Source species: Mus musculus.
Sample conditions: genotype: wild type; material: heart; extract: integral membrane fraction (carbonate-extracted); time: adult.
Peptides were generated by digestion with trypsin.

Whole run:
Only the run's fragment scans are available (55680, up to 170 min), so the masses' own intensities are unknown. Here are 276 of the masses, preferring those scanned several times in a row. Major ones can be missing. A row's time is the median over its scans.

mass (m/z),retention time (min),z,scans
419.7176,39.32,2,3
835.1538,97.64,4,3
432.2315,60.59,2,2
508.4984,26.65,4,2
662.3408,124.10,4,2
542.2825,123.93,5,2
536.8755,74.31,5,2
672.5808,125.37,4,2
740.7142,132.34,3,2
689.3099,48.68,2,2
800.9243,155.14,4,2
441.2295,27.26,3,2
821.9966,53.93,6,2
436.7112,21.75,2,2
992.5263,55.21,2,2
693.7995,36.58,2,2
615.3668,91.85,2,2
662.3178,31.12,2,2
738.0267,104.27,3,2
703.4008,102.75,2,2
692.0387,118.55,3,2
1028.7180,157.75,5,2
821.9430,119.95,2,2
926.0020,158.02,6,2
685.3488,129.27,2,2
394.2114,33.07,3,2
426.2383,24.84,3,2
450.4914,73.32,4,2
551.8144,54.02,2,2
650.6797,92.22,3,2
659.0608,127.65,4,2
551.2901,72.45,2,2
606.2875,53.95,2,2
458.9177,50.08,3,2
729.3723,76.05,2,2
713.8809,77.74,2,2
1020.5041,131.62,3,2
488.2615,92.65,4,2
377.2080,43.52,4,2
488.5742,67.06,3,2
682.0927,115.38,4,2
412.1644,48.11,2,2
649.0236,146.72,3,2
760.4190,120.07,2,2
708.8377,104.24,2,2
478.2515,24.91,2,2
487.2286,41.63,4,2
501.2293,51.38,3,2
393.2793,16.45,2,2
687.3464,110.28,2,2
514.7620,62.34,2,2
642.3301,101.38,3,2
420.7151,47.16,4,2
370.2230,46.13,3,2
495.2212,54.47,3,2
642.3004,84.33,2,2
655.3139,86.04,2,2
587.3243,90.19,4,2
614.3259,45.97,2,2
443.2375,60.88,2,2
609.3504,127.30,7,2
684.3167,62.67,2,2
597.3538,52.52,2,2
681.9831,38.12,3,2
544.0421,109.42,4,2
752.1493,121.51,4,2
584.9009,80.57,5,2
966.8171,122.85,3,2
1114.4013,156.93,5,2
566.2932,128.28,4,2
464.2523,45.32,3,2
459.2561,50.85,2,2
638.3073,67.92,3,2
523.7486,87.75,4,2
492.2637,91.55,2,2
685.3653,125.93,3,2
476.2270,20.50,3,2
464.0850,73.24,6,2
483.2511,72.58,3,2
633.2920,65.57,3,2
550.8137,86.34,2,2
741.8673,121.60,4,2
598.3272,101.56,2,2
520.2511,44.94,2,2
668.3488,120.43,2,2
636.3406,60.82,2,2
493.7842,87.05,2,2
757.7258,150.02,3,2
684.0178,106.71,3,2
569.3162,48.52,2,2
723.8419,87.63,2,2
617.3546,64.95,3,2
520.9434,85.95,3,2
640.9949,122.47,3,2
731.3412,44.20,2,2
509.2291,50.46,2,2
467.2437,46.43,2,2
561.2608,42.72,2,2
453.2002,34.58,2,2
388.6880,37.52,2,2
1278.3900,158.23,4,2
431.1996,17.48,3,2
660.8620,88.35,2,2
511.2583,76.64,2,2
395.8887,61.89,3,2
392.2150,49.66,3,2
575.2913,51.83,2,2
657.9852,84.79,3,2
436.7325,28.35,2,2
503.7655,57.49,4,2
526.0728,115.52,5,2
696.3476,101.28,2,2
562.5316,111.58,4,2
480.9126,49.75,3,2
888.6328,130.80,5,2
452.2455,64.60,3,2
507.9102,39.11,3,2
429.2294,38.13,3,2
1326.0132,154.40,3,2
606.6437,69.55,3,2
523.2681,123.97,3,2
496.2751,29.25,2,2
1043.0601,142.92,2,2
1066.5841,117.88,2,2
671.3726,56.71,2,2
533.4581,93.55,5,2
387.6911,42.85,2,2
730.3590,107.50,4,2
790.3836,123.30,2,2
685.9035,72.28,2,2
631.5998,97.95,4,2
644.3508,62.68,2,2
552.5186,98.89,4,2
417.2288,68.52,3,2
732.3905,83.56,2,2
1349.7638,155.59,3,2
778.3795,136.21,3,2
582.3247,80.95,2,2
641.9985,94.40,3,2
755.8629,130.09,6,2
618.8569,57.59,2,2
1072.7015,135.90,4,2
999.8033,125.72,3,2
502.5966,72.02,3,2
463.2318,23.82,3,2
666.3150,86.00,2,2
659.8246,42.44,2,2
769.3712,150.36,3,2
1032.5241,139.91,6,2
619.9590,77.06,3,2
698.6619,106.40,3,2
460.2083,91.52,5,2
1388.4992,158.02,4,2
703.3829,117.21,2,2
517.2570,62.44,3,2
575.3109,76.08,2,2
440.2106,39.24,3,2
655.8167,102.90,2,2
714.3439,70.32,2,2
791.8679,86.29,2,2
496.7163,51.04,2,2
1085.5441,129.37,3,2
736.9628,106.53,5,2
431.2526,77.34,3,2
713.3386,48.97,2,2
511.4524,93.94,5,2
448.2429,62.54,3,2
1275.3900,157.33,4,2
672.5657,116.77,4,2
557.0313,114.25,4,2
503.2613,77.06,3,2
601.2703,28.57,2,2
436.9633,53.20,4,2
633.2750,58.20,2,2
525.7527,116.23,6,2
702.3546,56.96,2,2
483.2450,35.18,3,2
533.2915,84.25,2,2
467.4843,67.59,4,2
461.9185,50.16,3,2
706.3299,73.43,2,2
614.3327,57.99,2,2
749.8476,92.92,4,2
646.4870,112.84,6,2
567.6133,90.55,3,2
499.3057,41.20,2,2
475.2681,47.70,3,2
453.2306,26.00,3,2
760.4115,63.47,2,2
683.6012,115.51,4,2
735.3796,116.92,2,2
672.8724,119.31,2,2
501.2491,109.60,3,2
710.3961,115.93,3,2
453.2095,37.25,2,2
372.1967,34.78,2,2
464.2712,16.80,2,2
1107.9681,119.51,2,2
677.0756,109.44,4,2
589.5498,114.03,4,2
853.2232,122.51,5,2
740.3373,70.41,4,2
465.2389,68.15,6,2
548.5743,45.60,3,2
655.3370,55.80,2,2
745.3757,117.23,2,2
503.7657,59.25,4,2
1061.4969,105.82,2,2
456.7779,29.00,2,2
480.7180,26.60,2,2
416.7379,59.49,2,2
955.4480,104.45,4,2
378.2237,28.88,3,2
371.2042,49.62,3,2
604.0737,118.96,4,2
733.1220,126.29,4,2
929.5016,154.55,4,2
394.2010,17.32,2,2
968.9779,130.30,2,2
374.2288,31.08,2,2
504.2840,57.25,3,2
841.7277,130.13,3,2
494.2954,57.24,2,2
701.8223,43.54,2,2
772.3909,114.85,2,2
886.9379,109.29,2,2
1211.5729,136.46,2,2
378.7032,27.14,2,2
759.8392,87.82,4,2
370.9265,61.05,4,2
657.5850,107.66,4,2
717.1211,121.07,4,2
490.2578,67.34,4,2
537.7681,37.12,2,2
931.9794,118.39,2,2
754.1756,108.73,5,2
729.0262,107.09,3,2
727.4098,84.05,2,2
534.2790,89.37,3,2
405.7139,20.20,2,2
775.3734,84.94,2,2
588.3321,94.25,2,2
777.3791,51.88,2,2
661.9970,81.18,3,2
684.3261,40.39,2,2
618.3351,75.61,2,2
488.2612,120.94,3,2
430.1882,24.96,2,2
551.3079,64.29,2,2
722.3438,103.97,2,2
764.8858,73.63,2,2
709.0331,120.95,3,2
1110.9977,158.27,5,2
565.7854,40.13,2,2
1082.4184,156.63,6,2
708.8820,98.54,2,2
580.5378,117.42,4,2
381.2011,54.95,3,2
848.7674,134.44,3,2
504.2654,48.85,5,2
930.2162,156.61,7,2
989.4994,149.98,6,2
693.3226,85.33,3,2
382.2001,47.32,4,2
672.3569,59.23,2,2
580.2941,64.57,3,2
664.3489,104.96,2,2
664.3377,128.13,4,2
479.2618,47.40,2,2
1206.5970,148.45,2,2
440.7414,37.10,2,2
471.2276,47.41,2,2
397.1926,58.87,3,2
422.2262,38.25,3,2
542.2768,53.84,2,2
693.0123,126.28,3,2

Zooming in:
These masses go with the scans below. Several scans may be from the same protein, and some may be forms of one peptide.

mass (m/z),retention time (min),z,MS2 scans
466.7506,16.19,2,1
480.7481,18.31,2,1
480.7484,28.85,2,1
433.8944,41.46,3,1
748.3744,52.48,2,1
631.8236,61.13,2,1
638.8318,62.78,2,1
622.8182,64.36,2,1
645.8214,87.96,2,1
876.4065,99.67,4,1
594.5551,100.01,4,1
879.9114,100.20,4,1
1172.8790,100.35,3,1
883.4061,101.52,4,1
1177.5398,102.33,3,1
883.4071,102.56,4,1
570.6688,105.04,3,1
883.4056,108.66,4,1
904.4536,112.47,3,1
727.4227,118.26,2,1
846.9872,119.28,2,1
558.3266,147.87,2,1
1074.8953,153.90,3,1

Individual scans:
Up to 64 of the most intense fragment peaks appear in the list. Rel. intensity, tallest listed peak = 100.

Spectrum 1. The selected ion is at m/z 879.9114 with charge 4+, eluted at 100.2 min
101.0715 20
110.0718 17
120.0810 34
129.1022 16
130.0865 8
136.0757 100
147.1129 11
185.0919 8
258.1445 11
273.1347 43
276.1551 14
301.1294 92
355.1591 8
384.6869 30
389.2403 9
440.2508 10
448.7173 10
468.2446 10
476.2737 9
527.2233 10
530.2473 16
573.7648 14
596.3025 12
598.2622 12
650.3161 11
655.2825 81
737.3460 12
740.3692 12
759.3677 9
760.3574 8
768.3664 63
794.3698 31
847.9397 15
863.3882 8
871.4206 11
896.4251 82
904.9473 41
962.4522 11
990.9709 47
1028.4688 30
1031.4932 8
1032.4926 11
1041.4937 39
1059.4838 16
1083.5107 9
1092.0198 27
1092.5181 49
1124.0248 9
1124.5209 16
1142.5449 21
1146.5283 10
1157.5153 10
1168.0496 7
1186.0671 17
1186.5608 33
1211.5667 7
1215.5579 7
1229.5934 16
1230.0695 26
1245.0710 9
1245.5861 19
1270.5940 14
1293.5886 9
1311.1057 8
Ion assignments:
ion	m/z
imm. Y	136.0757
b2	301.1294
b8	896.4251
b6	655.2825
b7	768.3664
y20^2+ isotope	1092.5181
y18^2+	990.9709
a2	273.1347
y16^2+	904.9473
y19^2+	1041.4937
imm. F	120.0810
y22^2+ isotope	1186.5608
y7	794.3698
b7^2+	384.6869
y9	1028.4688
y20^2+	1092.0198
y21^2+	1142.5449
imm. Q	101.0715
imm. H	110.0718
y22^2+	1186.0671
b9	1059.4838
y1-18	129.1022
b9^2+	530.2473
b21^2+ isotope	1124.5209
y11	1270.5940
y2	276.1551
b10^2+	573.7648
internal PEAGIQ	596.3025
b5	598.2622
a7	740.3692
y6	737.3460
y17^2+	962.4522
y1	147.1129
y5	650.3161
y19-18^2+	1032.4926
y2-18	258.1445
b10	1146.5283
y10	1157.5153
b8^2+	448.7173
internal PEAGI	468.2446
b4	527.2233
b21^2+	1124.0248
y4	476.2737
b23^2+	1245.0710
y20-17^2+	1083.5107
y3	389.2403
a9	1031.4932
y1-17	130.0865
internal PEAG	355.1591
y24^2+	1311.1057
y8-18	863.3882
Proposed sequence: HYPEAGIQYSSTTTGDGRPLDIEFSGSC[+71.0371]SLEK [90%]
Protein: NADH dehydrogenase [ubiquinone] 1 alpha subcomplex subunit 10, mitochondrial (Ndufa10, Q99LC3)

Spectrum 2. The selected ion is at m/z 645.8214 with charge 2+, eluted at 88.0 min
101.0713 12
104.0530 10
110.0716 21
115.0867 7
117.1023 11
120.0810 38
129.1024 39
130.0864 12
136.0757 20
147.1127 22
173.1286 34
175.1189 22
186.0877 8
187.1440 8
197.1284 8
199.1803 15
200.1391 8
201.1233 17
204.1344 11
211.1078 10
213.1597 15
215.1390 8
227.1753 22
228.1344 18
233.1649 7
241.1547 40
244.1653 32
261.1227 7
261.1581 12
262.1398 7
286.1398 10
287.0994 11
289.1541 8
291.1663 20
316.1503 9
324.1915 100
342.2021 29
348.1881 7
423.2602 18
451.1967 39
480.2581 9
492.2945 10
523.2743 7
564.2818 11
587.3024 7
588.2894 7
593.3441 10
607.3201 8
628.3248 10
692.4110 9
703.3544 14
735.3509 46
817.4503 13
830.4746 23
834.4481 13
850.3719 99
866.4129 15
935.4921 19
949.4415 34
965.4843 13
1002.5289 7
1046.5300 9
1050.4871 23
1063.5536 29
Ion assignments:
ion	m/z
b3-18	324.1915
y8	850.3719
y7	735.3509
b2	241.1547
y4	451.1967
y1-18	129.1024
internal TV-28	173.1286
y9	949.4415
b3	342.2021
y10	1050.4871
y1	147.1127
y3	291.1663
internal NI	228.1344
b4-18	423.2602
internal TV	201.1233
a2	213.1597
y1-17	130.0864
internal DGN	287.0994
y2	204.1344
y5	564.2818
internal TVD	316.1503
internal IT-28	187.1440
internal IT	215.1390
internal NI-28	200.1391
internal IT-18	197.1284
Proposed sequence: [+27.9949]-VITVDGNIC[+57.0215]SGK [85%]
Protein: NADH dehydrogenase [ubiquinone] 1 alpha subcomplex subunit 10, mitochondrial (Ndufa10, Q99LC3)

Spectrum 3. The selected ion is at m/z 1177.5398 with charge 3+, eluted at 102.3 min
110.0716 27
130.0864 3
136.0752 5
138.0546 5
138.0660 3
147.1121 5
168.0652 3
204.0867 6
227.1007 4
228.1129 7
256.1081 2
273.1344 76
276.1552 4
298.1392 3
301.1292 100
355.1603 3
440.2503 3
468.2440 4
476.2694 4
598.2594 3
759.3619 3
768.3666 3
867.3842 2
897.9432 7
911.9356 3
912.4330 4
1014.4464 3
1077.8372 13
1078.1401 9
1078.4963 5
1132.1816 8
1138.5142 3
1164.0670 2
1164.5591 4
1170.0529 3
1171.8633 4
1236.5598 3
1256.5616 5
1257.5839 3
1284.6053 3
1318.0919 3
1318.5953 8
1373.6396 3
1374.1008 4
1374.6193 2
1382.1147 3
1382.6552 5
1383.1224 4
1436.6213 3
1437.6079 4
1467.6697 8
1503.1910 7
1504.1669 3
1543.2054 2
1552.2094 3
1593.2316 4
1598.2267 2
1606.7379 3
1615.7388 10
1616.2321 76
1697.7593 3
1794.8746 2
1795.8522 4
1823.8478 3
Ion assignments:
ion	m/z
b2	301.1292
a2	273.1344
imm. H	110.0716
y30^2+	1615.7388
y24^2+ isotope	1318.5953
y13-17	1467.6697
y16^2+	897.9432
y1	147.1121
imm. Y	136.0752
p-17^3+	1171.8633
y2	276.1552
internal PEAGI	468.2440
internal PE	227.1007
y4	476.2694
internal PEAG	355.1603
y9	1014.4464
internal PEA	298.1392
y22-18^2+	1170.0529
y24^2+	1318.0919
y25^2+	1382.1147
y1-17	130.0864
y23^2+	1236.5598
b7	768.3666
b5	598.2594
y30-18^2+	1606.7379
y8	867.3842
y16	1794.8746
Proposed sequence: HYPEAGIQYS[+27.9949]STTTGDGRPLDIEFSGSC[+57.0215]SLEK [10%] or HYPEAGIQYSS[+27.9949]TTTGDGRPLDIEFSGSC[+57.0215]SLEK [10%] or HYPEAGIQYSST[+27.9949]TTGDGRPLDIEFSGSC[+57.0215]SLEK [5%] or HYPEAGIQYSSTT[+27.9949]TGDGRPLDIEFSGSC[+57.0215]SLEK [5%]
Protein: NADH dehydrogenase [ubiquinone] 1 alpha subcomplex subunit 10, mitochondrial (Ndufa10, Q99LC3), if the peptide is right

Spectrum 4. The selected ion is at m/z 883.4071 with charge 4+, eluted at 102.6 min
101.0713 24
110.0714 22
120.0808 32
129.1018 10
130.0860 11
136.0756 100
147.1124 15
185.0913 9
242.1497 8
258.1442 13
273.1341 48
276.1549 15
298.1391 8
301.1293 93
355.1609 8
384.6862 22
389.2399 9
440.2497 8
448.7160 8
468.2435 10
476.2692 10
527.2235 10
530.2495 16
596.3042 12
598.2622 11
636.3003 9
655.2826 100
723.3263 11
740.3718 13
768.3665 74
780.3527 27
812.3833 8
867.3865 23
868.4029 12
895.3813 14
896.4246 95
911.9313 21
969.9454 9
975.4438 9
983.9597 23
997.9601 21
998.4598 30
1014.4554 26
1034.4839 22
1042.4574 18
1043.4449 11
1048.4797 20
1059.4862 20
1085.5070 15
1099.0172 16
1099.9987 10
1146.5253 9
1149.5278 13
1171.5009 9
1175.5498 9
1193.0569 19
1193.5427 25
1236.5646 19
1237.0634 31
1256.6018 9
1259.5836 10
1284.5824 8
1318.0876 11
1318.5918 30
Relative to scan 1, the neutral mass is about 13.98 Da heavier. Recurring here: scan 1's b8^2+, b9, b9^2+, b10, y1, y2, y3 and y4. Shifted by that mass, divided by the ion's charge: scan 1's y9 to 1042.4574, y10 to 1171.5009, y11 to 1284.5824, y16^2+ to 911.9313, y18^2+ to 997.9601.
Ion assignments:
ion	m/z
imm. Y	136.0756
b6	655.2826
b8	896.4246
b2	301.1293
b7	768.3665
a2	273.1341
imm. F	120.0808
y23^2+ isotope	1237.0634
y24^2+ isotope	1318.5918
y18^2+ isotope	998.4598
y7	780.3527
imm. Q	101.0713
imm. H	110.0714
b7^2+	384.6862
y16^2+	911.9313
y18^2+	997.9601
y19^2+	1048.4797
b9	1059.4862
y22^2+	1193.0569
y23^2+	1236.5646
y9	1042.4574
b9^2+	530.2495
y20^2+	1099.0172
y2	276.1549
y1	147.1124
y8	895.3813
y2-18	258.1442
a7	740.3718
y21^2+	1149.5278
internal PEAGIQ	596.3042
b5	598.2622
y24^2+	1318.0876
y1-17	130.0860
y6	723.3263
internal PEAGI	468.2435
b4	527.2235
y4	476.2692
y1-18	129.1018
y10	1171.5009
b10	1146.5253
y3	389.2399
y5	636.3003
internal PEA	298.1391
internal IQ	242.1497
y11	1284.5824
b8^2+	448.7160
internal PEAG	355.1609
Proposed sequence: HYPEAGIQYSSTTTGDGRPLDIEFS[+27.9949]GSC[+57.0215]SLEK [75%]
Protein: NADH dehydrogenase [ubiquinone] 1 alpha subcomplex subunit 10, mitochondrial (Ndufa10, Q99LC3), if the peptide is right

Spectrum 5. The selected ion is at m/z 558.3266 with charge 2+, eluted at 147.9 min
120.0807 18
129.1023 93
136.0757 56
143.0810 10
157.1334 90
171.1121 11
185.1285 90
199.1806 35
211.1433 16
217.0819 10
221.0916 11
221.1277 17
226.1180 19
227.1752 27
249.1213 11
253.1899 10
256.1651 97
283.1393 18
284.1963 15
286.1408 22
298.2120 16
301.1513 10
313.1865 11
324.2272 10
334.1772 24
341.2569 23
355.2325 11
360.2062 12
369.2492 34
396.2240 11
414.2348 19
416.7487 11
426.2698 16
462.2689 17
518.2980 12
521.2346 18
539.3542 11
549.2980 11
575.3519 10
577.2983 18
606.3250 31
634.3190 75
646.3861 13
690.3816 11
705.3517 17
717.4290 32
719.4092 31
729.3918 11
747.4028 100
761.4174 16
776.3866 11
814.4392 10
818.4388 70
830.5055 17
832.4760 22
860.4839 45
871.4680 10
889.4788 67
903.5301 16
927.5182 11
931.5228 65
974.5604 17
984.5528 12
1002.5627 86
Ion assignments: none
Proposed sequence: no peptide assigned

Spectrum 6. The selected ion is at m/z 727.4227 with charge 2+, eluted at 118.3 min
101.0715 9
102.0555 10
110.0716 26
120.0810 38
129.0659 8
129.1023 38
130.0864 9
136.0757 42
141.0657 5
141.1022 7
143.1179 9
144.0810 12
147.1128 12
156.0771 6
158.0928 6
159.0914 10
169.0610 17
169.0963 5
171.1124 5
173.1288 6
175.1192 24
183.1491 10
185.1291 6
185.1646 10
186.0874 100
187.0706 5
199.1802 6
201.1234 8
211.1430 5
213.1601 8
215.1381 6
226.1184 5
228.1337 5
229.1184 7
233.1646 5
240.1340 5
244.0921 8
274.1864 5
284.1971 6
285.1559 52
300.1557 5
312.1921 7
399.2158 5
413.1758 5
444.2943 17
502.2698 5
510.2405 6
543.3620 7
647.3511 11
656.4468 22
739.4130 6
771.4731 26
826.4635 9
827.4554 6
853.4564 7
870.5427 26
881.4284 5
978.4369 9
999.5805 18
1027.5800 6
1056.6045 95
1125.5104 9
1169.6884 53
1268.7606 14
Ion assignments:
ion	m/z
b2	186.0874
y10	1056.6045
y11	1169.6884
b3	285.1559
y8	870.5427
y7	771.4731
y1	175.1192
y6	656.4468
y9	999.5805
y4	444.2943
b2-17	169.0610
y12	1268.7606
internal VL-28	185.1646
imm. E	102.0555
imm. Q	101.0715
internal LG-28	143.1179
internal VL	213.1601
internal EV-28	201.1234
y5	543.3620
internal EV	229.1184
a2	158.0928
internal LG	171.1124
internal LGE	300.1557
internal QV	228.1337
y2	274.1864
internal GE	187.0706
Proposed sequence: GQVLGEVDLVGIVR [99%]
Protein: Surfeit locus protein 1 (Surf1, P09925)

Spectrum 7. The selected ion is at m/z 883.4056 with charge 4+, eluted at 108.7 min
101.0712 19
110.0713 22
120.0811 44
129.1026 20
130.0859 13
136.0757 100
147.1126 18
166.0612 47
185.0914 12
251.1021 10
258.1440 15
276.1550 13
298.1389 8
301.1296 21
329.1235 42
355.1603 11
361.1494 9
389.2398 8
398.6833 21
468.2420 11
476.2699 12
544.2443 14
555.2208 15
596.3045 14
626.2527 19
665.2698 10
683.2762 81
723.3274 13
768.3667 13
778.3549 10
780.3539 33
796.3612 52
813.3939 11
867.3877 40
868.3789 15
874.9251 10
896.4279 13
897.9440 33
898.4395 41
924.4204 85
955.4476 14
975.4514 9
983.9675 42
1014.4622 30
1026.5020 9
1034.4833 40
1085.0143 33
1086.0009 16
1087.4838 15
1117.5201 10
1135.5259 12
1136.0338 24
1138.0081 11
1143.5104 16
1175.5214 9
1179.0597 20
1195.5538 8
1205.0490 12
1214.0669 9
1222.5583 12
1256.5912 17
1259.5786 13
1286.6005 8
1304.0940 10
Against scan 1, the neutral mass is about 13.98 Da heavier. Recurring here: that scan's y1, y2, y3 and y4.
Ion assignments:
ion	m/z
imm. Y	136.0757
b8	924.4204
b6	683.2762
b7	796.3612
b1	166.0612
imm. F	120.0811
y18^2+	983.9675
b2	329.1235
y16^2+ isotope	898.4395
y19^2+	1034.4833
y8	867.3877
y7	780.3539
y20^2+	1085.0143
y16^2+	897.9440
y9	1014.4622
y21^2+ isotope	1136.0338
imm. H	110.0713
a2	301.1296
b7^2+	398.6833
y1-18	129.1026
y22^2+	1179.0597
imm. Q	101.0712
b5	626.2527
y1	147.1126
y11	1256.5912
y10	1143.5104
b4	555.2208
b9	1087.4838
y2-18	258.1440
y17^2+	955.4476
internal PEAGIQ	596.3045
b9^2+	544.2443
a7	768.3667
y6	723.3274
y1-17	130.0859
y2	276.1550
a8	896.4279
y23^2+	1222.5583
y21^2+	1135.5259
y4	476.2699
b21^2+	1138.0081
internal PEAGI	468.2420
internal PEAG	355.1603
b7-18	778.3549
b6-18	665.2698
y24^2+	1304.0940
internal YS	251.1021
y23-17^2+	1214.0669
y3	389.2398
internal PEA	298.1389
Proposed sequence: [+27.9949]-HYPEAGIQYSSTTTGDGRPLDIEFSGSC[+57.0215]SLEK [85%]
Protein: NADH dehydrogenase [ubiquinone] 1 alpha subcomplex subunit 10, mitochondrial (Ndufa10, Q99LC3)

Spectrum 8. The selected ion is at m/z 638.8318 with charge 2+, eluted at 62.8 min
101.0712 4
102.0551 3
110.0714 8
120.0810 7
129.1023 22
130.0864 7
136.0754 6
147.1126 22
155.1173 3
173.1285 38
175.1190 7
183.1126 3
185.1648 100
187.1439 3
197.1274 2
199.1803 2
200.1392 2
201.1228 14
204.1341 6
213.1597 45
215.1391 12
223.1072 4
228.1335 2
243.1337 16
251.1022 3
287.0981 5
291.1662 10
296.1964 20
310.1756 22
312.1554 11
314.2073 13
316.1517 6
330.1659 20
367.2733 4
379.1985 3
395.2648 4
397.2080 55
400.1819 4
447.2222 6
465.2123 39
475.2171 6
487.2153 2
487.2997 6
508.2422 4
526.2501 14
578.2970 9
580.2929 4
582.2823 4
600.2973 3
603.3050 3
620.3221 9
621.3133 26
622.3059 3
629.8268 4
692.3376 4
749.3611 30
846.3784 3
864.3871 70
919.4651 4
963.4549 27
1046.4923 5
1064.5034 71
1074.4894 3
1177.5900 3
Against scan 2, this peptide measures about 13.98 Da lighter. Recurring here: that scan's y1, y2 and y3.
Ion assignments:
ion	m/z
a2	185.1648
y10	1064.5034
y8	864.3871
b2	213.1597
y4	465.2123
internal TV-28	173.1285
y7	749.3611
y9	963.4549
y1	147.1126
y1-18	129.1023
b3-18	296.1964
internal TV	201.1228
b3	314.2073
internal IT	215.1391
y3	291.1662
y5	578.2970
y1-17	130.0864
internal TVD	316.1517
y2	204.1341
internal DGN	287.0981
y10-18	1046.4923
y11-18^2+	580.2929
internal DGNI	400.1819
y6	692.3376
p-18^2+	629.8268
b4-18	395.2648
internal TV-18	183.1126
y8-18	846.3784
internal IT-28	187.1439
y11	1177.5900
internal NI-28	200.1392
internal NI	228.1335
internal IT-18	197.1274
Proposed sequence: VITVDGNIC[+71.0371]SGK [90%]
Protein: NADH dehydrogenase [ubiquinone] 1 alpha subcomplex subunit 10, mitochondrial (Ndufa10, Q99LC3)

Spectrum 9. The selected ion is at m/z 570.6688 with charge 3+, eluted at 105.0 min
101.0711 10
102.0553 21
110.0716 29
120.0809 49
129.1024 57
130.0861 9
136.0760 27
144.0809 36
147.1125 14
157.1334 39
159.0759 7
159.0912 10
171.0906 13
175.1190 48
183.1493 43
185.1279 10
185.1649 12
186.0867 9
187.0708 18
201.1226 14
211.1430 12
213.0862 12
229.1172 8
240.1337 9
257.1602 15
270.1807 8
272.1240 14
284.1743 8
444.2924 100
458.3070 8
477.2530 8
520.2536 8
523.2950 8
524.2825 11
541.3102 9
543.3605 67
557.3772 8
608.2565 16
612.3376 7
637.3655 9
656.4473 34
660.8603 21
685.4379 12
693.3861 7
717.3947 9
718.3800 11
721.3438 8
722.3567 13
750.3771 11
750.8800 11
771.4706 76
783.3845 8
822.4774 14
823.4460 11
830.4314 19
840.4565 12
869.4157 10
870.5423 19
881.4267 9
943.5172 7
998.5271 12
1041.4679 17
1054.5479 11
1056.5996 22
Relative to scan 6, the neutral mass is about 256.15 Da heavier. Shared peaks include that scan's y1, y4, y5, y6, y7, y8 and y10. Moved by the same mass: that scan's b3 to 541.3102 (b5 here).
Ion assignments:
ion	m/z
y4	444.2924
y7	771.4706
y5	543.3605
b2-18^2+	120.0809
y1	175.1190
y6	656.4473
y10	1056.5996
imm. E	102.0553
y8	870.5423
internal GE	187.0708
b2	257.1602
internal EV-28	201.1226
b8	840.4565
b5-17	524.2825
b10	1054.5479
a1	101.0711
b5	541.3102
b2-17	240.1337
internal GQ	186.0867
b6-17	637.3655
internal EV	229.1172
internal VLG	270.1807
b5-18	523.2950
internal GE-28	159.0759
Proposed sequence: QKGQVLGEVDLVGIVR [99%]
Protein: Surfeit locus protein 1 (Surf1, P09925)

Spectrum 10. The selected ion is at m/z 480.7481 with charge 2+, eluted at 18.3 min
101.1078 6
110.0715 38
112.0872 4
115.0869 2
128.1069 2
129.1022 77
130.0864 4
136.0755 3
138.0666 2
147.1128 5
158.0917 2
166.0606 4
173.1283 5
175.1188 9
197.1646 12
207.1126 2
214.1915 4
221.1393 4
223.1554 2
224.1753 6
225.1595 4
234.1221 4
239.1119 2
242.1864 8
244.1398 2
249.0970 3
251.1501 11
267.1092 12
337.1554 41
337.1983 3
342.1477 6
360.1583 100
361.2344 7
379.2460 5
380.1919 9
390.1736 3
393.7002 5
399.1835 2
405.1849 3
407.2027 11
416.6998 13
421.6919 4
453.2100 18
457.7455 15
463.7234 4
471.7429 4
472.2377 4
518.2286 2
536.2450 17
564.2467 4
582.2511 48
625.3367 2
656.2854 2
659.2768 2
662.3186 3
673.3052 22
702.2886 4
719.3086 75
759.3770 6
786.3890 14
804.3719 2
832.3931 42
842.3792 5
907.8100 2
Ion assignments:
ion	m/z
y5^2+	360.1583
y5	719.3086
y4	582.2511
y6	832.3931
imm. H	110.0715
y3	453.2100
y6^2+	416.6998
internal HE	267.1092
internal LH	251.1501
internal LHE	380.1919
y1	175.1188
b2	242.1864
b3-18	361.2344
a1	101.1078
b2-18	224.1753
b3	379.2460
p-17^2+	472.2377
y5-17	702.2886
y4-18	564.2467
b2-17	225.1595
a2	214.1915
p-18^2+	471.7429
imm. R-17	112.0872
internal HE-18	249.0970
imm. Y	136.0755
internal LH-28	223.1554
internal HE-28	239.1119
y1-17	158.0917
Proposed sequence: KLHEYS[+27.9949]R [85%]
Protein: NADH dehydrogenase [ubiquinone] 1 alpha subcomplex subunit 10, mitochondrial (Ndufa10, Q99LC3)

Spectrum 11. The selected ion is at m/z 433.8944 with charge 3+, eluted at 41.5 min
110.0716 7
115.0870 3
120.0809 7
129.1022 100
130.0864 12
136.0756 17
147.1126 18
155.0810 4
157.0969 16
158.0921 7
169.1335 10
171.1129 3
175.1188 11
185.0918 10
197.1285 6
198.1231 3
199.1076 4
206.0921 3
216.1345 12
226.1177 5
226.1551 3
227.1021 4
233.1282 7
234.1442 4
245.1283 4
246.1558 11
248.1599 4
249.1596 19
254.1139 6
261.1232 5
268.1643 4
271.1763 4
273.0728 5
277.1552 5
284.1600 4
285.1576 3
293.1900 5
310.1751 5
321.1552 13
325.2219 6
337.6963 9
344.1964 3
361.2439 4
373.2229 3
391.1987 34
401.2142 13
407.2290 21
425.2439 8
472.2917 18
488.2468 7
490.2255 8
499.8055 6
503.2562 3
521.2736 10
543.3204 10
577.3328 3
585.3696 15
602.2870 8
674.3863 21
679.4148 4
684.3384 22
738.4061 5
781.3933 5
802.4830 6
Ion assignments:
ion	m/z
y10^3+	391.1987
b4	472.2917
y3	401.2142
y1	175.1188
y5	602.2870
y1-17	158.0921
y4	488.2468
imm. F	120.0809
b2	226.1551
b3	373.2229
Proposed sequence: KPFVPENSPER [90%]
Protein: Surfeit locus protein 1 (Surf1, P09925)
Probable co-eluting peptide: SPYC[+57.0215]ITK (2+, m/z 434.72): y1 147.1126, b2 185.0918, y2 248.1599, y3 361.2439, y4 521.2736, y5 684.3384, y6 781.3933

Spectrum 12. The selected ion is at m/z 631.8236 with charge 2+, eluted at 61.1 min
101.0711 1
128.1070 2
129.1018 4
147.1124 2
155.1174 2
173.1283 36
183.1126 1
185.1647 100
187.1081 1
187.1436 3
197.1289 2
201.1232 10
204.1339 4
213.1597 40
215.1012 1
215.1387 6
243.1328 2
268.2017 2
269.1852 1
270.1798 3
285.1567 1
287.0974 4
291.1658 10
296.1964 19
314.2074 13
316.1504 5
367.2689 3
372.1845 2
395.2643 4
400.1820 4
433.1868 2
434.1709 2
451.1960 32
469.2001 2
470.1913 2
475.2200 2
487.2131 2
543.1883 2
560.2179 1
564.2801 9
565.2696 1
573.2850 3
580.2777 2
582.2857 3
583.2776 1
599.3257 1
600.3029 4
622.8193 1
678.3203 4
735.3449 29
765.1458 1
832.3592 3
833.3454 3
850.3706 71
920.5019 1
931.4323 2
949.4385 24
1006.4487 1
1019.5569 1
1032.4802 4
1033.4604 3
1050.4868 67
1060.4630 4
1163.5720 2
Compared with scan 8, the neutral mass is about 14.02 Da lighter. Recurring here: that scan's b2, b3, y1, y2 and y3. Shifted by that mass: scan 8's y4 to 451.1960, y5 to 564.2801, y6 to 678.3203, y7 to 735.3449, y8 to 850.3706.
Ion assignments:
ion	m/z
a2	185.1647
y8	850.3706
y10	1050.4868
b2	213.1597
internal TV-28	173.1283
y4	451.1960
y7	735.3449
y9	949.4385
b3-18	296.1964
b3	314.2074
internal TV	201.1232
y3	291.1658
y5	564.2801
internal IT	215.1387
internal TVD	316.1504
internal DGNI	400.1820
y1-18	129.1018
y10-18	1032.4802
y6	678.3203
internal DGN	287.0974
y2	204.1339
b4-18	395.2643
y8-17	833.3454
y11^2+	582.2857
internal IT-28	187.1436
y8-18	832.3592
y11-18^2+	573.2850
y10-17	1033.4604
internal IT-18	197.1289
y1	147.1124
y9^2+	475.2200
y4-18	433.1868
y11	1163.5720
y9-18	931.4323
y4-17	434.1709
internal GNI	285.1567
internal VD	215.1012
p-18^2+	622.8193
y2-17	187.1081
internal TV-18	183.1126
Proposed sequence: VITVDGNIC[+57.0215]SGK [99%]
Protein: NADH dehydrogenase [ubiquinone] 1 alpha subcomplex subunit 10, mitochondrial (Ndufa10, Q99LC3)

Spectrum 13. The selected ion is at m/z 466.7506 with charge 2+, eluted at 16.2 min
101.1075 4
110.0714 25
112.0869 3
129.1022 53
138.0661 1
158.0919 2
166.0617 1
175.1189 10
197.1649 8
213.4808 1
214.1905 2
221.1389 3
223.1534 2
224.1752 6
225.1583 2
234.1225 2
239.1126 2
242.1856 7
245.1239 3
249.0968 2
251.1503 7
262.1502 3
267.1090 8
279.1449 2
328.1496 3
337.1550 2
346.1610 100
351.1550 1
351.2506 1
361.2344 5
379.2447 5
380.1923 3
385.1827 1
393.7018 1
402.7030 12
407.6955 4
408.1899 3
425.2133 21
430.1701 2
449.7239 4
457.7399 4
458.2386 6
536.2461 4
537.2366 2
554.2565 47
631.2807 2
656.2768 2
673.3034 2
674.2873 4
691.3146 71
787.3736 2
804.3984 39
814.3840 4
Against scan 10, this peptide measures about 28.00 Da lighter. Shared peaks include scan 10's b2, b3 and y1. Moved by the same mass, divided by the ion's charge: scan 10's y3 to 425.2133, y4 to 554.2565, y5 to 691.3146, y5^2+ to 346.1610, y6 to 804.3984.
Ion assignments:
ion	m/z
y5^2+	346.1610
y5	691.3146
y4	554.2565
y6	804.3984
imm. H	110.0714
y3	425.2133
y6^2+	402.7030
y1	175.1189
internal HE	267.1090
b2	242.1856
internal LH	251.1503
p-17^2+	458.2386
b2-18	224.1752
b3	379.2447
b3-18	361.2344
y5-17	674.2873
p-18^2+	457.7399
y4-18	536.2461
a1	101.1075
y2-17	245.1239
y2	262.1502
y3-17	408.1899
internal LHE	380.1923
imm. R-17	112.0869
a2	214.1905
y5-18^2+	337.1550
y1-17	158.0919
internal HE-28	239.1126
y6-17	787.3736
b2-17	225.1583
internal HEY	430.1701
internal LH-28	223.1534
y5-18	673.3034
internal HE-18	249.0968
a3	351.2506
y6-18^2+	393.7018
Proposed sequence: KLHEYSR [99%]
Protein: NADH dehydrogenase [ubiquinone] 1 alpha subcomplex subunit 10, mitochondrial (Ndufa10, Q99LC3)

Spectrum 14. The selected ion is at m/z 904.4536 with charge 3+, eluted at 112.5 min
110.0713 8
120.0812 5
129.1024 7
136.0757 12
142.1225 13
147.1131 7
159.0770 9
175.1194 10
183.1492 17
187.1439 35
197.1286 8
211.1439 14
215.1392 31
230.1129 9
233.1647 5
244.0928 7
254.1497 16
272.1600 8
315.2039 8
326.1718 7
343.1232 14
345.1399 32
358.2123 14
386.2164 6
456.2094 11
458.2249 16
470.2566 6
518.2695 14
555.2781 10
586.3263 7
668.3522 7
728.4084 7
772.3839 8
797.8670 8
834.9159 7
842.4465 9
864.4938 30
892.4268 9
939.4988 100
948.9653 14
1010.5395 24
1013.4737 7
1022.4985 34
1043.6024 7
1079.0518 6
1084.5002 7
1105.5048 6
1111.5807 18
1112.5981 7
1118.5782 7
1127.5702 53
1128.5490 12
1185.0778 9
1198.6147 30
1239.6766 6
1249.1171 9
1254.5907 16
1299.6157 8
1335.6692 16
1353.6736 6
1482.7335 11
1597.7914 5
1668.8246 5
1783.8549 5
Ion assignments:
ion	m/z
y10	939.4988
y22^2+	1127.5702
a2	187.1439
y20^2+	1022.4985
internal TGAD	345.1399
b2	215.1392
y13	1198.6147
y11	1010.5395
y12	1111.5807
internal PI-28	183.1492
y14	1335.6692
b5	458.2249
b3-18	254.1497
internal PI	211.1439
y19^2+	948.9653
y5	518.2695
internal PIF	358.2123
y15	1482.7335
y1	175.1194
b6	555.2781
y23^2+	1185.0778
internal QT	230.1129
y9	842.4465
y18^2+	892.4268
internal TG	159.0770
y25^2+	1249.1171
b3	272.1600
imm. H	110.0713
y26^2+	1299.6157
b2-18	197.1286
internal PIFID	586.3263
internal GAD	244.0928
y22-18^2+	1118.5782
y17^2+	834.9159
y7	728.4084
y20-18^2+	1013.4737
internal DPI	326.1718
b7	668.3522
y10^2+	470.2566
y21^2+	1079.0518
y3-18	386.2164
imm. F	120.0812
y17	1668.8246
y18	1783.8549
y16	1597.7914
Proposed sequence: ITGADPIFIDADFHSTAPGGPIGGQTR [99%]
Protein: Surfeit locus protein 1 (Surf1, P09925)

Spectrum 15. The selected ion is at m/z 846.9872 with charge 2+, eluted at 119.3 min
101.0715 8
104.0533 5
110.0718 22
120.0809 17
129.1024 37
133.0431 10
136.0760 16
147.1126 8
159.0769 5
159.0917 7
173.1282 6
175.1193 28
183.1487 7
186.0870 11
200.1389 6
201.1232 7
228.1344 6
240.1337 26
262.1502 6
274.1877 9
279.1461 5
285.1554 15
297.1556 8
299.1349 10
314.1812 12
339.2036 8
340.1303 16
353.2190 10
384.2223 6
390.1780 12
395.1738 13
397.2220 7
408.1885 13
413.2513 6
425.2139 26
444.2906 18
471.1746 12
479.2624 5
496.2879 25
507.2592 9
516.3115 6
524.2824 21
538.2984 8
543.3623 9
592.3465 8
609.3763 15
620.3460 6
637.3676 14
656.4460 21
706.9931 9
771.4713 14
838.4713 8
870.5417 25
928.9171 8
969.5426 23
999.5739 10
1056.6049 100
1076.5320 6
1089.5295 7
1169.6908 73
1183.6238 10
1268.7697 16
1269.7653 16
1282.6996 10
Against scan 9, the neutral mass is about 17.02 Da lighter. Shared peaks include that scan's y1, y4, y5, y6, y7, y8 and y10. Moved by the same mass: scan 9's b2 to 240.1337, b5 to 524.2824.
Ion assignments:
ion	m/z
y10	1056.6049
y11	1169.6908
y1	175.1193
b2	240.1337
b4	425.2139
a5	496.2879
y8	870.5417
y6	656.4460
b5	524.2824
y4	444.2906
a6	609.3763
internal GQV	285.1554
y7	771.4713
b6	637.3676
b4-17	408.1885
internal KGQ	314.1812
internal GQ	186.0870
b5-17	507.2592
y5	543.3623
y2	274.1877
p-17^2+	838.4713
imm. Q	101.0715
b3	297.1556
a4	397.2220
internal QV	228.1344
internal QV-28	200.1389
b6-17	620.3460
internal KGQV	413.2513
b3-18	279.1461
Proposed sequence: [-17.0265]-QKGQVLGEVDLVGIVR [99%]
Protein: Surfeit locus protein 1 (Surf1, P09925)

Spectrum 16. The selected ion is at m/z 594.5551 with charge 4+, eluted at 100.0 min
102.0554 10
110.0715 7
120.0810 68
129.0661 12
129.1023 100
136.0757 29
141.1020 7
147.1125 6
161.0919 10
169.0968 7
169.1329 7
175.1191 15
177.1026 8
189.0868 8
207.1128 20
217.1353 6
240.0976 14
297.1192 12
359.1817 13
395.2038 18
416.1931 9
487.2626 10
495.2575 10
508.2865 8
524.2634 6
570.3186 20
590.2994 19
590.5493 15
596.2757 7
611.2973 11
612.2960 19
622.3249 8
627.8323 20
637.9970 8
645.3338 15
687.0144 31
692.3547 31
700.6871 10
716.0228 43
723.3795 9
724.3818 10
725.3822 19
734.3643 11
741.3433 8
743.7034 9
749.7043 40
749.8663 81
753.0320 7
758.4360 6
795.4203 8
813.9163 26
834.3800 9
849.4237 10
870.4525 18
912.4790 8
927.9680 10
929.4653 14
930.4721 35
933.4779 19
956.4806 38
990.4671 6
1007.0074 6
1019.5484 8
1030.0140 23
Ion assignments: none
Proposed sequence: none found

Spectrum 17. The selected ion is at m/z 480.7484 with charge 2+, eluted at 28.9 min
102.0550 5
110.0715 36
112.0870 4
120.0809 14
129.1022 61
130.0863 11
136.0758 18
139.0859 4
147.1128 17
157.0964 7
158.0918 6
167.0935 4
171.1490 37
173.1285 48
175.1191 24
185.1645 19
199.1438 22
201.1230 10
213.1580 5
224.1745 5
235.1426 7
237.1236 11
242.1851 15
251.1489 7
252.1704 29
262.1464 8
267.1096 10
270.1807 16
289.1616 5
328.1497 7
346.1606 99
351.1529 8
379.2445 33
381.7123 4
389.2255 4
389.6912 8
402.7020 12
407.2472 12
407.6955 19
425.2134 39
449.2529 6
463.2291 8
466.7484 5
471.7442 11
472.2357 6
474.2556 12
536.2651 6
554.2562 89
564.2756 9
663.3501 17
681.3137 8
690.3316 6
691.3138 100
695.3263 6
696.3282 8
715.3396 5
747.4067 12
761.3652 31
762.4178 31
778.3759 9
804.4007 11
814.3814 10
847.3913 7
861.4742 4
Compared with scan 13, the neutral mass is about 28.00 Da heavier. The peaks in common include that scan's y1, y2, y3, y4, y5, y5^2+, y6 and y6^2+. Shifted by that mass: scan 13's b2 to 270.1807.
Ion assignments:
ion	m/z
y5	691.3138
y5^2+	346.1606
y4	554.2562
a1	129.1022
y3	425.2134
imm. H	110.0715
a3	379.2445
b2-18	252.1704
y1	175.1191
imm. Y	136.0758
b2	270.1807
a2	242.1851
y6^2+	402.7020
p-18^2+	471.7442
y6	804.4007
internal HE	267.1096
y2	262.1464
internal LH	251.1489
b1	157.0964
y1-17	158.0918
p-17^2+	472.2357
imm. E	102.0550
imm. R-17	112.0870
b3-18	389.2255
Proposed sequence: [+27.9949]-KLHEYSR [60%] or K[+27.9949]LHEYSR [25%]
Protein: NADH dehydrogenase [ubiquinone] 1 alpha subcomplex subunit 10, mitochondrial (Ndufa10, Q99LC3)

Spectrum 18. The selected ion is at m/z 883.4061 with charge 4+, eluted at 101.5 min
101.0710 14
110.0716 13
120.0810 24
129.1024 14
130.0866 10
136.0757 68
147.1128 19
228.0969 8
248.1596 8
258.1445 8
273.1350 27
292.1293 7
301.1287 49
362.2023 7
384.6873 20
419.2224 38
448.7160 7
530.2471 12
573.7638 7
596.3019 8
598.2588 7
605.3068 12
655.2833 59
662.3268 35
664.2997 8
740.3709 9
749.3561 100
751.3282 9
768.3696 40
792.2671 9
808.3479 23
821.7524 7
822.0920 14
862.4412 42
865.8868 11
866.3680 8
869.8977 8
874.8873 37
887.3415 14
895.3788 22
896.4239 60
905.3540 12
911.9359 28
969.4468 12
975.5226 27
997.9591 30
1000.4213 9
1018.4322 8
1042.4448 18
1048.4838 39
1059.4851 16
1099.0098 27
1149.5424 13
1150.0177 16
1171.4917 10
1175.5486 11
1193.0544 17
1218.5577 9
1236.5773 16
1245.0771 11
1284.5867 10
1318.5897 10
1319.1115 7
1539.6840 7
Relative to scan 1, the neutral mass is about 13.98 Da heavier. Recurring here: that scan's b7^2+, b8, b8^2+, b9, b9^2+, b10^2+, b23^2+ and y1. Moved by the same mass: that scan's y5 to 664.2997, y6 to 751.3282, y7 to 808.3479, y9 to 1042.4448, y10 to 1171.4917.
Ion assignments:
ion	m/z
imm. Y	136.0757
b8	896.4239
b6	655.2833
b2	301.1287
b7	768.3696
y19^2+	1048.4838
y18^2+	997.9591
y16^2+	911.9359
a2	273.1350
y20^2+	1099.0098
imm. F	120.0810
y7	808.3479
y8	895.3788
b7^2+	384.6873
y1	147.1128
y9	1042.4448
y22^2+	1193.0544
b9	1059.4851
y1-18	129.1024
imm. Q	101.0710
y21^2+	1149.5424
imm. H	110.0716
y17^2+	969.4468
b9^2+	530.2471
b23^2+	1245.0771
y10	1171.4917
y11	1284.5867
y1-17	130.0866
y6	751.3282
a7	740.3709
y5	664.2997
internal PEAGIQ	596.3019
y2-18	258.1445
internal QY	292.1293
b5	598.2588
b10^2+	573.7638
b8^2+	448.7160
Proposed sequence: HYPEAGIQYSSTTTGDGRPLDIEFSGSC[+57.0215]S[+27.9949]LEK [75%] or HYPEAGIQYSSTTTGDGRPLDIEFSGS[+27.9949]C[+57.0215]SLEK [10%]
Protein: NADH dehydrogenase [ubiquinone] 1 alpha subcomplex subunit 10, mitochondrial (Ndufa10, Q99LC3)

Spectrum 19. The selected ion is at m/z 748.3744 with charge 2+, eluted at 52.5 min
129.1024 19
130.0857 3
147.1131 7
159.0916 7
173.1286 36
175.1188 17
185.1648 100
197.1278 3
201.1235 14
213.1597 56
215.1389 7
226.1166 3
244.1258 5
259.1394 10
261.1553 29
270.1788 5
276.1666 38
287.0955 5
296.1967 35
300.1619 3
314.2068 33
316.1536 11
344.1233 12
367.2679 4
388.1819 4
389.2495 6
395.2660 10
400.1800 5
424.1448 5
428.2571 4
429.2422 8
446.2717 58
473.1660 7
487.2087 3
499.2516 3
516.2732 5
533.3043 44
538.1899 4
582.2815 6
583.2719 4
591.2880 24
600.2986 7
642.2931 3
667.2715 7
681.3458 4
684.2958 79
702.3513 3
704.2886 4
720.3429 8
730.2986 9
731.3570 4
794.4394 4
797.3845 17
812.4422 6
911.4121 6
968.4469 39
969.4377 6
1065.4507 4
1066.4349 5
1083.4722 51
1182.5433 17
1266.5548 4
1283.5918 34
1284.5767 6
Relative to scan 12, the neutral mass is about 233.10 Da heavier. The peaks in common include scan 12's b2, b3 and y1. Shifted by that mass: scan 12's y4 to 684.2958 (y6 here), y5 to 797.3845 (y7 here), y6 to 911.4121 (y8 here), y7 to 968.4469 (y9 here), y8 to 1083.4722 (y10 here).
Ion assignments:
ion	m/z
a2	185.1648
y6	684.2958
y4	446.2717
b2	213.1597
y10	1083.4722
y5	533.3043
y9	968.4469
internal TV-28	173.1286
b3-18	296.1967
y12	1283.5918
b3	314.2068
y2	261.1553
y1-18	129.1024
y7	797.3845
y11	1182.5433
internal TV	201.1235
b4-18	395.2660
y4-17	429.2422
y1	147.1131
y6-17	667.2715
internal IT	215.1389
y3	389.2495
b8	812.4422
y8	911.4121
y10-17	1066.4349
y5-17	516.2732
internal DGNI	400.1800
y2-17	244.1258
b7-18	681.3458
b8-18	794.4394
y10-18	1065.4507
y12-17	1266.5548
y1-17	130.0857
y12^2+	642.2931
internal IT-18	197.1278
Proposed sequence: VITVDGNIC[+47.9847]SGKNK [90%]
Protein: NADH dehydrogenase [ubiquinone] 1 alpha subcomplex subunit 10, mitochondrial (Ndufa10, Q99LC3)

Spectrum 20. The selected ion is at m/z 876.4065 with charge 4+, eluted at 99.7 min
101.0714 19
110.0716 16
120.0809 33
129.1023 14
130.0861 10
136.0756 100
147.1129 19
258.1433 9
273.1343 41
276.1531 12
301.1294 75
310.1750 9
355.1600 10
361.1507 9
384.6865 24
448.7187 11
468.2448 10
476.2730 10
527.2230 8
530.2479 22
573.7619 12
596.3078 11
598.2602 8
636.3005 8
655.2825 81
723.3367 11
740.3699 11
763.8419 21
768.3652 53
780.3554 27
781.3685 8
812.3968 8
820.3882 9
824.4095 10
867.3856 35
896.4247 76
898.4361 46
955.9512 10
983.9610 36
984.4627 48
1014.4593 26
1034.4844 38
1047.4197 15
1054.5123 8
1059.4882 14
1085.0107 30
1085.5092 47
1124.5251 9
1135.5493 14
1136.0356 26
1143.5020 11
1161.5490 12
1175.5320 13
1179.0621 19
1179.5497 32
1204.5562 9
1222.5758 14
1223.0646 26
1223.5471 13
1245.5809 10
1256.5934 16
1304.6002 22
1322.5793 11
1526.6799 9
Against scan 1, this peptide measures about 14.02 Da lighter. The peaks in common include that scan's b8, b8^2+, b9, b9^2+, b10^2+, y1, y2 and y4. Moved by the same mass: that scan's y5 to 636.3005, y6 to 723.3367, y7 to 780.3554, y9 to 1014.4593, y10 to 1143.5020.
Ion assignments:
ion	m/z
imm. Y	136.0756
b6	655.2825
b8	896.4247
b2	301.1294
b7	768.3652
y18^2+ isotope	984.4627
y20^2+ isotope	1085.5092
a2	273.1343
y19^2+	1034.4844
y18^2+	983.9610
y8	867.3856
imm. F	120.0809
y20^2+	1085.0107
y7	780.3554
y9	1014.4593
b7^2+	384.6865
b9^2+	530.2479
y1	147.1129
imm. Q	101.0714
y22^2+	1179.0621
imm. H	110.0716
y11	1256.5934
y23^2+	1222.5758
y1-18	129.1023
y21^2+	1135.5493
b9	1059.4882
y2	276.1531
b10^2+	573.7619
a7	740.3699
b8^2+	448.7187
internal PEAGIQ	596.3078
y6	723.3367
y10	1143.5020
internal PEAG	355.1600
internal PEAGI	468.2448
y4	476.2730
y1-17	130.0861
internal C[+57.0215]SL	361.1507
y2-18	258.1433
b5	598.2602
y5	636.3005
b4	527.2230
Proposed sequence: HYPEAGIQYSSTTTGDGRPLDIEFSGSC[+57.0215]SLEK [99%]
Protein: NADH dehydrogenase [ubiquinone] 1 alpha subcomplex subunit 10, mitochondrial (Ndufa10, Q99LC3)

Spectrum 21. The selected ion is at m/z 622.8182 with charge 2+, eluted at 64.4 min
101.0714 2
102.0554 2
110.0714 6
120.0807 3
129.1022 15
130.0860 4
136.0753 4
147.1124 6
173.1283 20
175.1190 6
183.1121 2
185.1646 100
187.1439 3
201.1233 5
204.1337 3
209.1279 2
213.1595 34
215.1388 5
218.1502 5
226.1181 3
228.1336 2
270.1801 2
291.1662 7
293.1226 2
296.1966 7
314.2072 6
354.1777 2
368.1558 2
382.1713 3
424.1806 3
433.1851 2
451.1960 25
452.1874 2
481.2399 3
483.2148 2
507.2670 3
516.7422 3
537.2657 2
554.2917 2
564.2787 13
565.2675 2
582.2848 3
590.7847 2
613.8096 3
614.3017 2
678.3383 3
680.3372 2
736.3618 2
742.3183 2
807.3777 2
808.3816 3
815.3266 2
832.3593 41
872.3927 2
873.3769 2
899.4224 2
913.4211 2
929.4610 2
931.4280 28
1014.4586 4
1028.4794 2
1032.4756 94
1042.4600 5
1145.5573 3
Relative to scan 12, the neutral mass is about 18.01 Da lighter. The peaks in common include scan 12's b2, b3, y1, y2, y3, y4 and y5. Shifted by that mass: scan 12's y8 to 832.3593, y9 to 931.4280, y10 to 1032.4756, y11 to 1145.5573.
Ion assignments:
ion	m/z
a2	185.1646
y10	1032.4756
y8	832.3593
b2	213.1595
y9	931.4280
y4	451.1960
internal TV-28	173.1283
y1-18	129.1022
y5	564.2787
y3	291.1662
b3-18	296.1966
b3	314.2072
y1	147.1124
internal IT	215.1388
internal TV	201.1233
y10-18	1014.4586
y1-17	130.0860
y2	204.1337
internal IT-28	187.1439
y11	1145.5573
internal D[-18.0106]GNI	382.1713
p-18^2+	613.8096
y10^2+	516.7422
p-17^2+	614.3017
y4-18	433.1851
internal TV-18	183.1121
internal VD[-18.0106]GN	368.1558
y8-17	815.3266
internal NI	228.1336
y9-18	913.4211
Proposed sequence: VITVD[-18.0106]GNIC[+57.0215]SGK [85%]
Protein: NADH dehydrogenase [ubiquinone] 1 alpha subcomplex subunit 10, mitochondrial (Ndufa10, Q99LC3)

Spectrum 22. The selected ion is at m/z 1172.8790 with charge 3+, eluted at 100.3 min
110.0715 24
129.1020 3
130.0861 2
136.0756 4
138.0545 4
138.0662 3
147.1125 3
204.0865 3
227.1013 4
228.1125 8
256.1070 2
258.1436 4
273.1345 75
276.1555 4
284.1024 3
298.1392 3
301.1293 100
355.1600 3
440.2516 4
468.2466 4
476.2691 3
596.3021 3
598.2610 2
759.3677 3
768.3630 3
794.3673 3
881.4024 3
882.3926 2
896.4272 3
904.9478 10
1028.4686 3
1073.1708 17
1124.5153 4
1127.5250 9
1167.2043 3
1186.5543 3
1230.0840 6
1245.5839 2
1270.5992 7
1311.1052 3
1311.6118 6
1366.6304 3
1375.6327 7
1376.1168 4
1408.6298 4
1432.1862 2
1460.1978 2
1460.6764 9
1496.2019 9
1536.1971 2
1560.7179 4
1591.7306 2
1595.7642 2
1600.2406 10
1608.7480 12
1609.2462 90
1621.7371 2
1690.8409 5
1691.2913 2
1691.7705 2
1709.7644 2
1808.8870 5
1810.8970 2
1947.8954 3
Ion assignments:
ion	m/z
b2	301.1293
a2	273.1345
imm. H	110.0715
y30^2+	1608.7480
y30-17^2+	1600.2406
y16^2+	904.9478
y11	1270.5992
y24^2+ isotope	1311.6118
y16	1808.8870
internal PEAGI	468.2466
internal PE	227.1013
imm. Y	136.0756
y2	276.1555
y2-18	258.1436
y8	881.4024
internal PEAGIQ	596.3021
internal PEAG	355.1600
y1	147.1125
y9	1028.4686
internal PEA	298.1392
b8	896.4272
y1-18	129.1020
b7	768.3630
y4	476.2691
y25-17^2+	1366.6304
p-17^3+	1167.2043
y24^2+	1311.1052
y7	794.3673
y1-17	130.0861
b5	598.2610
y14	1595.7642
y27^2+	1460.1978
Proposed sequence: HYPEAGIQYSSTTTGDGRPLDIEFSGSC[+71.0371]SLEK [40%]
Protein: NADH dehydrogenase [ubiquinone] 1 alpha subcomplex subunit 10, mitochondrial (Ndufa10, Q99LC3), if the peptide is right

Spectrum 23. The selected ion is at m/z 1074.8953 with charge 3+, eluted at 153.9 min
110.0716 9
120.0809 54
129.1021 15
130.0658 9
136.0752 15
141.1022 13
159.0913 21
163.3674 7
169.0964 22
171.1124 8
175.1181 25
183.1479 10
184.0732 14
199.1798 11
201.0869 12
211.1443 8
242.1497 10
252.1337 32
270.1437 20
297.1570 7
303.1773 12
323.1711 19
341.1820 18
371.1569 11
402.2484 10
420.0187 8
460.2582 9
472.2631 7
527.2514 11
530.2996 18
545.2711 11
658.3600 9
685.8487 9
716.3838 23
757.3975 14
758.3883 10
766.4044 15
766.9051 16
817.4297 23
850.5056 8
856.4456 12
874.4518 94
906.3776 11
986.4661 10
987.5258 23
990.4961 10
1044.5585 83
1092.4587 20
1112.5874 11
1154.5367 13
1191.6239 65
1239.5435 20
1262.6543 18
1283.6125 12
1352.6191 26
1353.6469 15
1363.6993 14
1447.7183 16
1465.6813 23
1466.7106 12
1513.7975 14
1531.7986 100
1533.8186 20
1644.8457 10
Ion assignments:
ion	m/z
y14	1531.7986
y7	874.4518
y9	1044.5585
y10	1191.6239
imm. F	120.0809
internal PAT-18	252.1337
b11	1352.6191
y1	175.1181
y5	716.3838
b12	1465.6813
y6	817.4297
y8	987.5258
internal PA	169.0964
imm. W	159.0913
b10	1239.5435
b9	1092.4587
internal PAT	270.1437
internal PATA	341.1820
y11	1262.6543
y4	530.2996
y14^2+ isotope	766.9051
y14^2+	766.4044
y14-18	1513.7975
y14-18^2+	757.3975
y12	1363.6993
internal PA-28	141.1022
y2	303.1773
b2	201.0869
y7-18	856.4456
internal PATAFG	545.2711
b8	906.3776
internal IP-28	183.1479
internal LQ	242.1497
y3	402.2484
internal IP	211.1443
internal GL	171.1124
Proposed sequence: AEDDSFLQWFLLLIPATAFGLGTWQVQR [99%]
Protein: Surfeit locus protein 1 (Surf1, P09925)

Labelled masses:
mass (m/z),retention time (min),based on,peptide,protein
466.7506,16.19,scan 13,KLHEYSR,Ndufa10
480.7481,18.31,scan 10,KLHEYS[+27.9949]R,Ndufa10
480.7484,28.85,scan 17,[+27.9949]-KLHEYSR (site uncertain),Ndufa10
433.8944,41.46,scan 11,KPFVPENSPER,Surf1
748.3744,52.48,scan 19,VITVDGNIC[+47.9847]SGKNK,Ndufa10
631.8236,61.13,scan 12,VITVDGNIC[+57.0215]SGK,Ndufa10
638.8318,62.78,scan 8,VITVDGNIC[+71.0371]SGK,Ndufa10
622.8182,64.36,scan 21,VITVD[-18.0106]GNIC[+57.0215]SGK,Ndufa10
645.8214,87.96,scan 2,[+27.9949]-VITVDGNIC[+57.0215]SGK,Ndufa10
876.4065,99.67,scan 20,HYPEAGIQYSSTTTGDGRPLDIEFSGSC[+57.0215]SLEK,Ndufa10
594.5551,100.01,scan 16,unlabelled,-
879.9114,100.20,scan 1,HYPEAGIQYSSTTTGDGRPLDIEFSGSC[+71.0371]SLEK,Ndufa10
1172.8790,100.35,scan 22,HYPEAGIQYSSTTTGDGRPLDIEFSGSC[+71.0371]SLEK (only a guess),"Ndufa10, if the peptide is right"
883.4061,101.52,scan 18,HYPEAGIQYSSTTTGDGRPLDIEFSGSC[+57.0215]S[+27.9949]LEK (site uncertain),Ndufa10
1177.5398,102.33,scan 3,HYPEAGIQYS[+27.9949]STTTGDGRPLDIEFSGSC[+57.0215]SLEK (only a guess),"Ndufa10, if the peptide is right"
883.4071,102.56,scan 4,HYPEAGIQYSSTTTGDGRPLDIEFS[+27.9949]GSC[+57.0215]SLEK (uncertain),"Ndufa10, if the peptide is right"
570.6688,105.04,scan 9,QKGQVLGEVDLVGIVR,Surf1
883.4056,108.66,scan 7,[+27.9949]-HYPEAGIQYSSTTTGDGRPLDIEFSGSC[+57.0215]SLEK,Ndufa10
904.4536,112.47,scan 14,ITGADPIFIDADFHSTAPGGPIGGQTR,Surf1
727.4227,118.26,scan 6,GQVLGEVDLVGIVR,Surf1
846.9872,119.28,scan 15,[-17.0265]-QKGQVLGEVDLVGIVR,Surf1
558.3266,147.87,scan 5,unlabelled,-
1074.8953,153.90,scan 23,AEDDSFLQWFLLLIPATAFGLGTWQVQR,Surf1

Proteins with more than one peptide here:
- Scans 1, 2, 7, 8, 10, 12, 13, 17, 18, 19, 20 and 21: 4 peptides of NADH dehydrogenase [ubiquinone] 1 alpha subcomplex subunit 10, mitochondrial (Ndufa10, Q99LC3). These scans cover residues 52-72 and 85-116 of its 355 residues. Scans 3, 4 and 22 may belong here too.
- Scans 6, 9, 11, 14, 15 and 23: 5 peptides of Surfeit locus protein 1 (Surf1, P09925). These scans cover residues 63-90, 199-214, 220-230 and 244-270 of its 306 residues.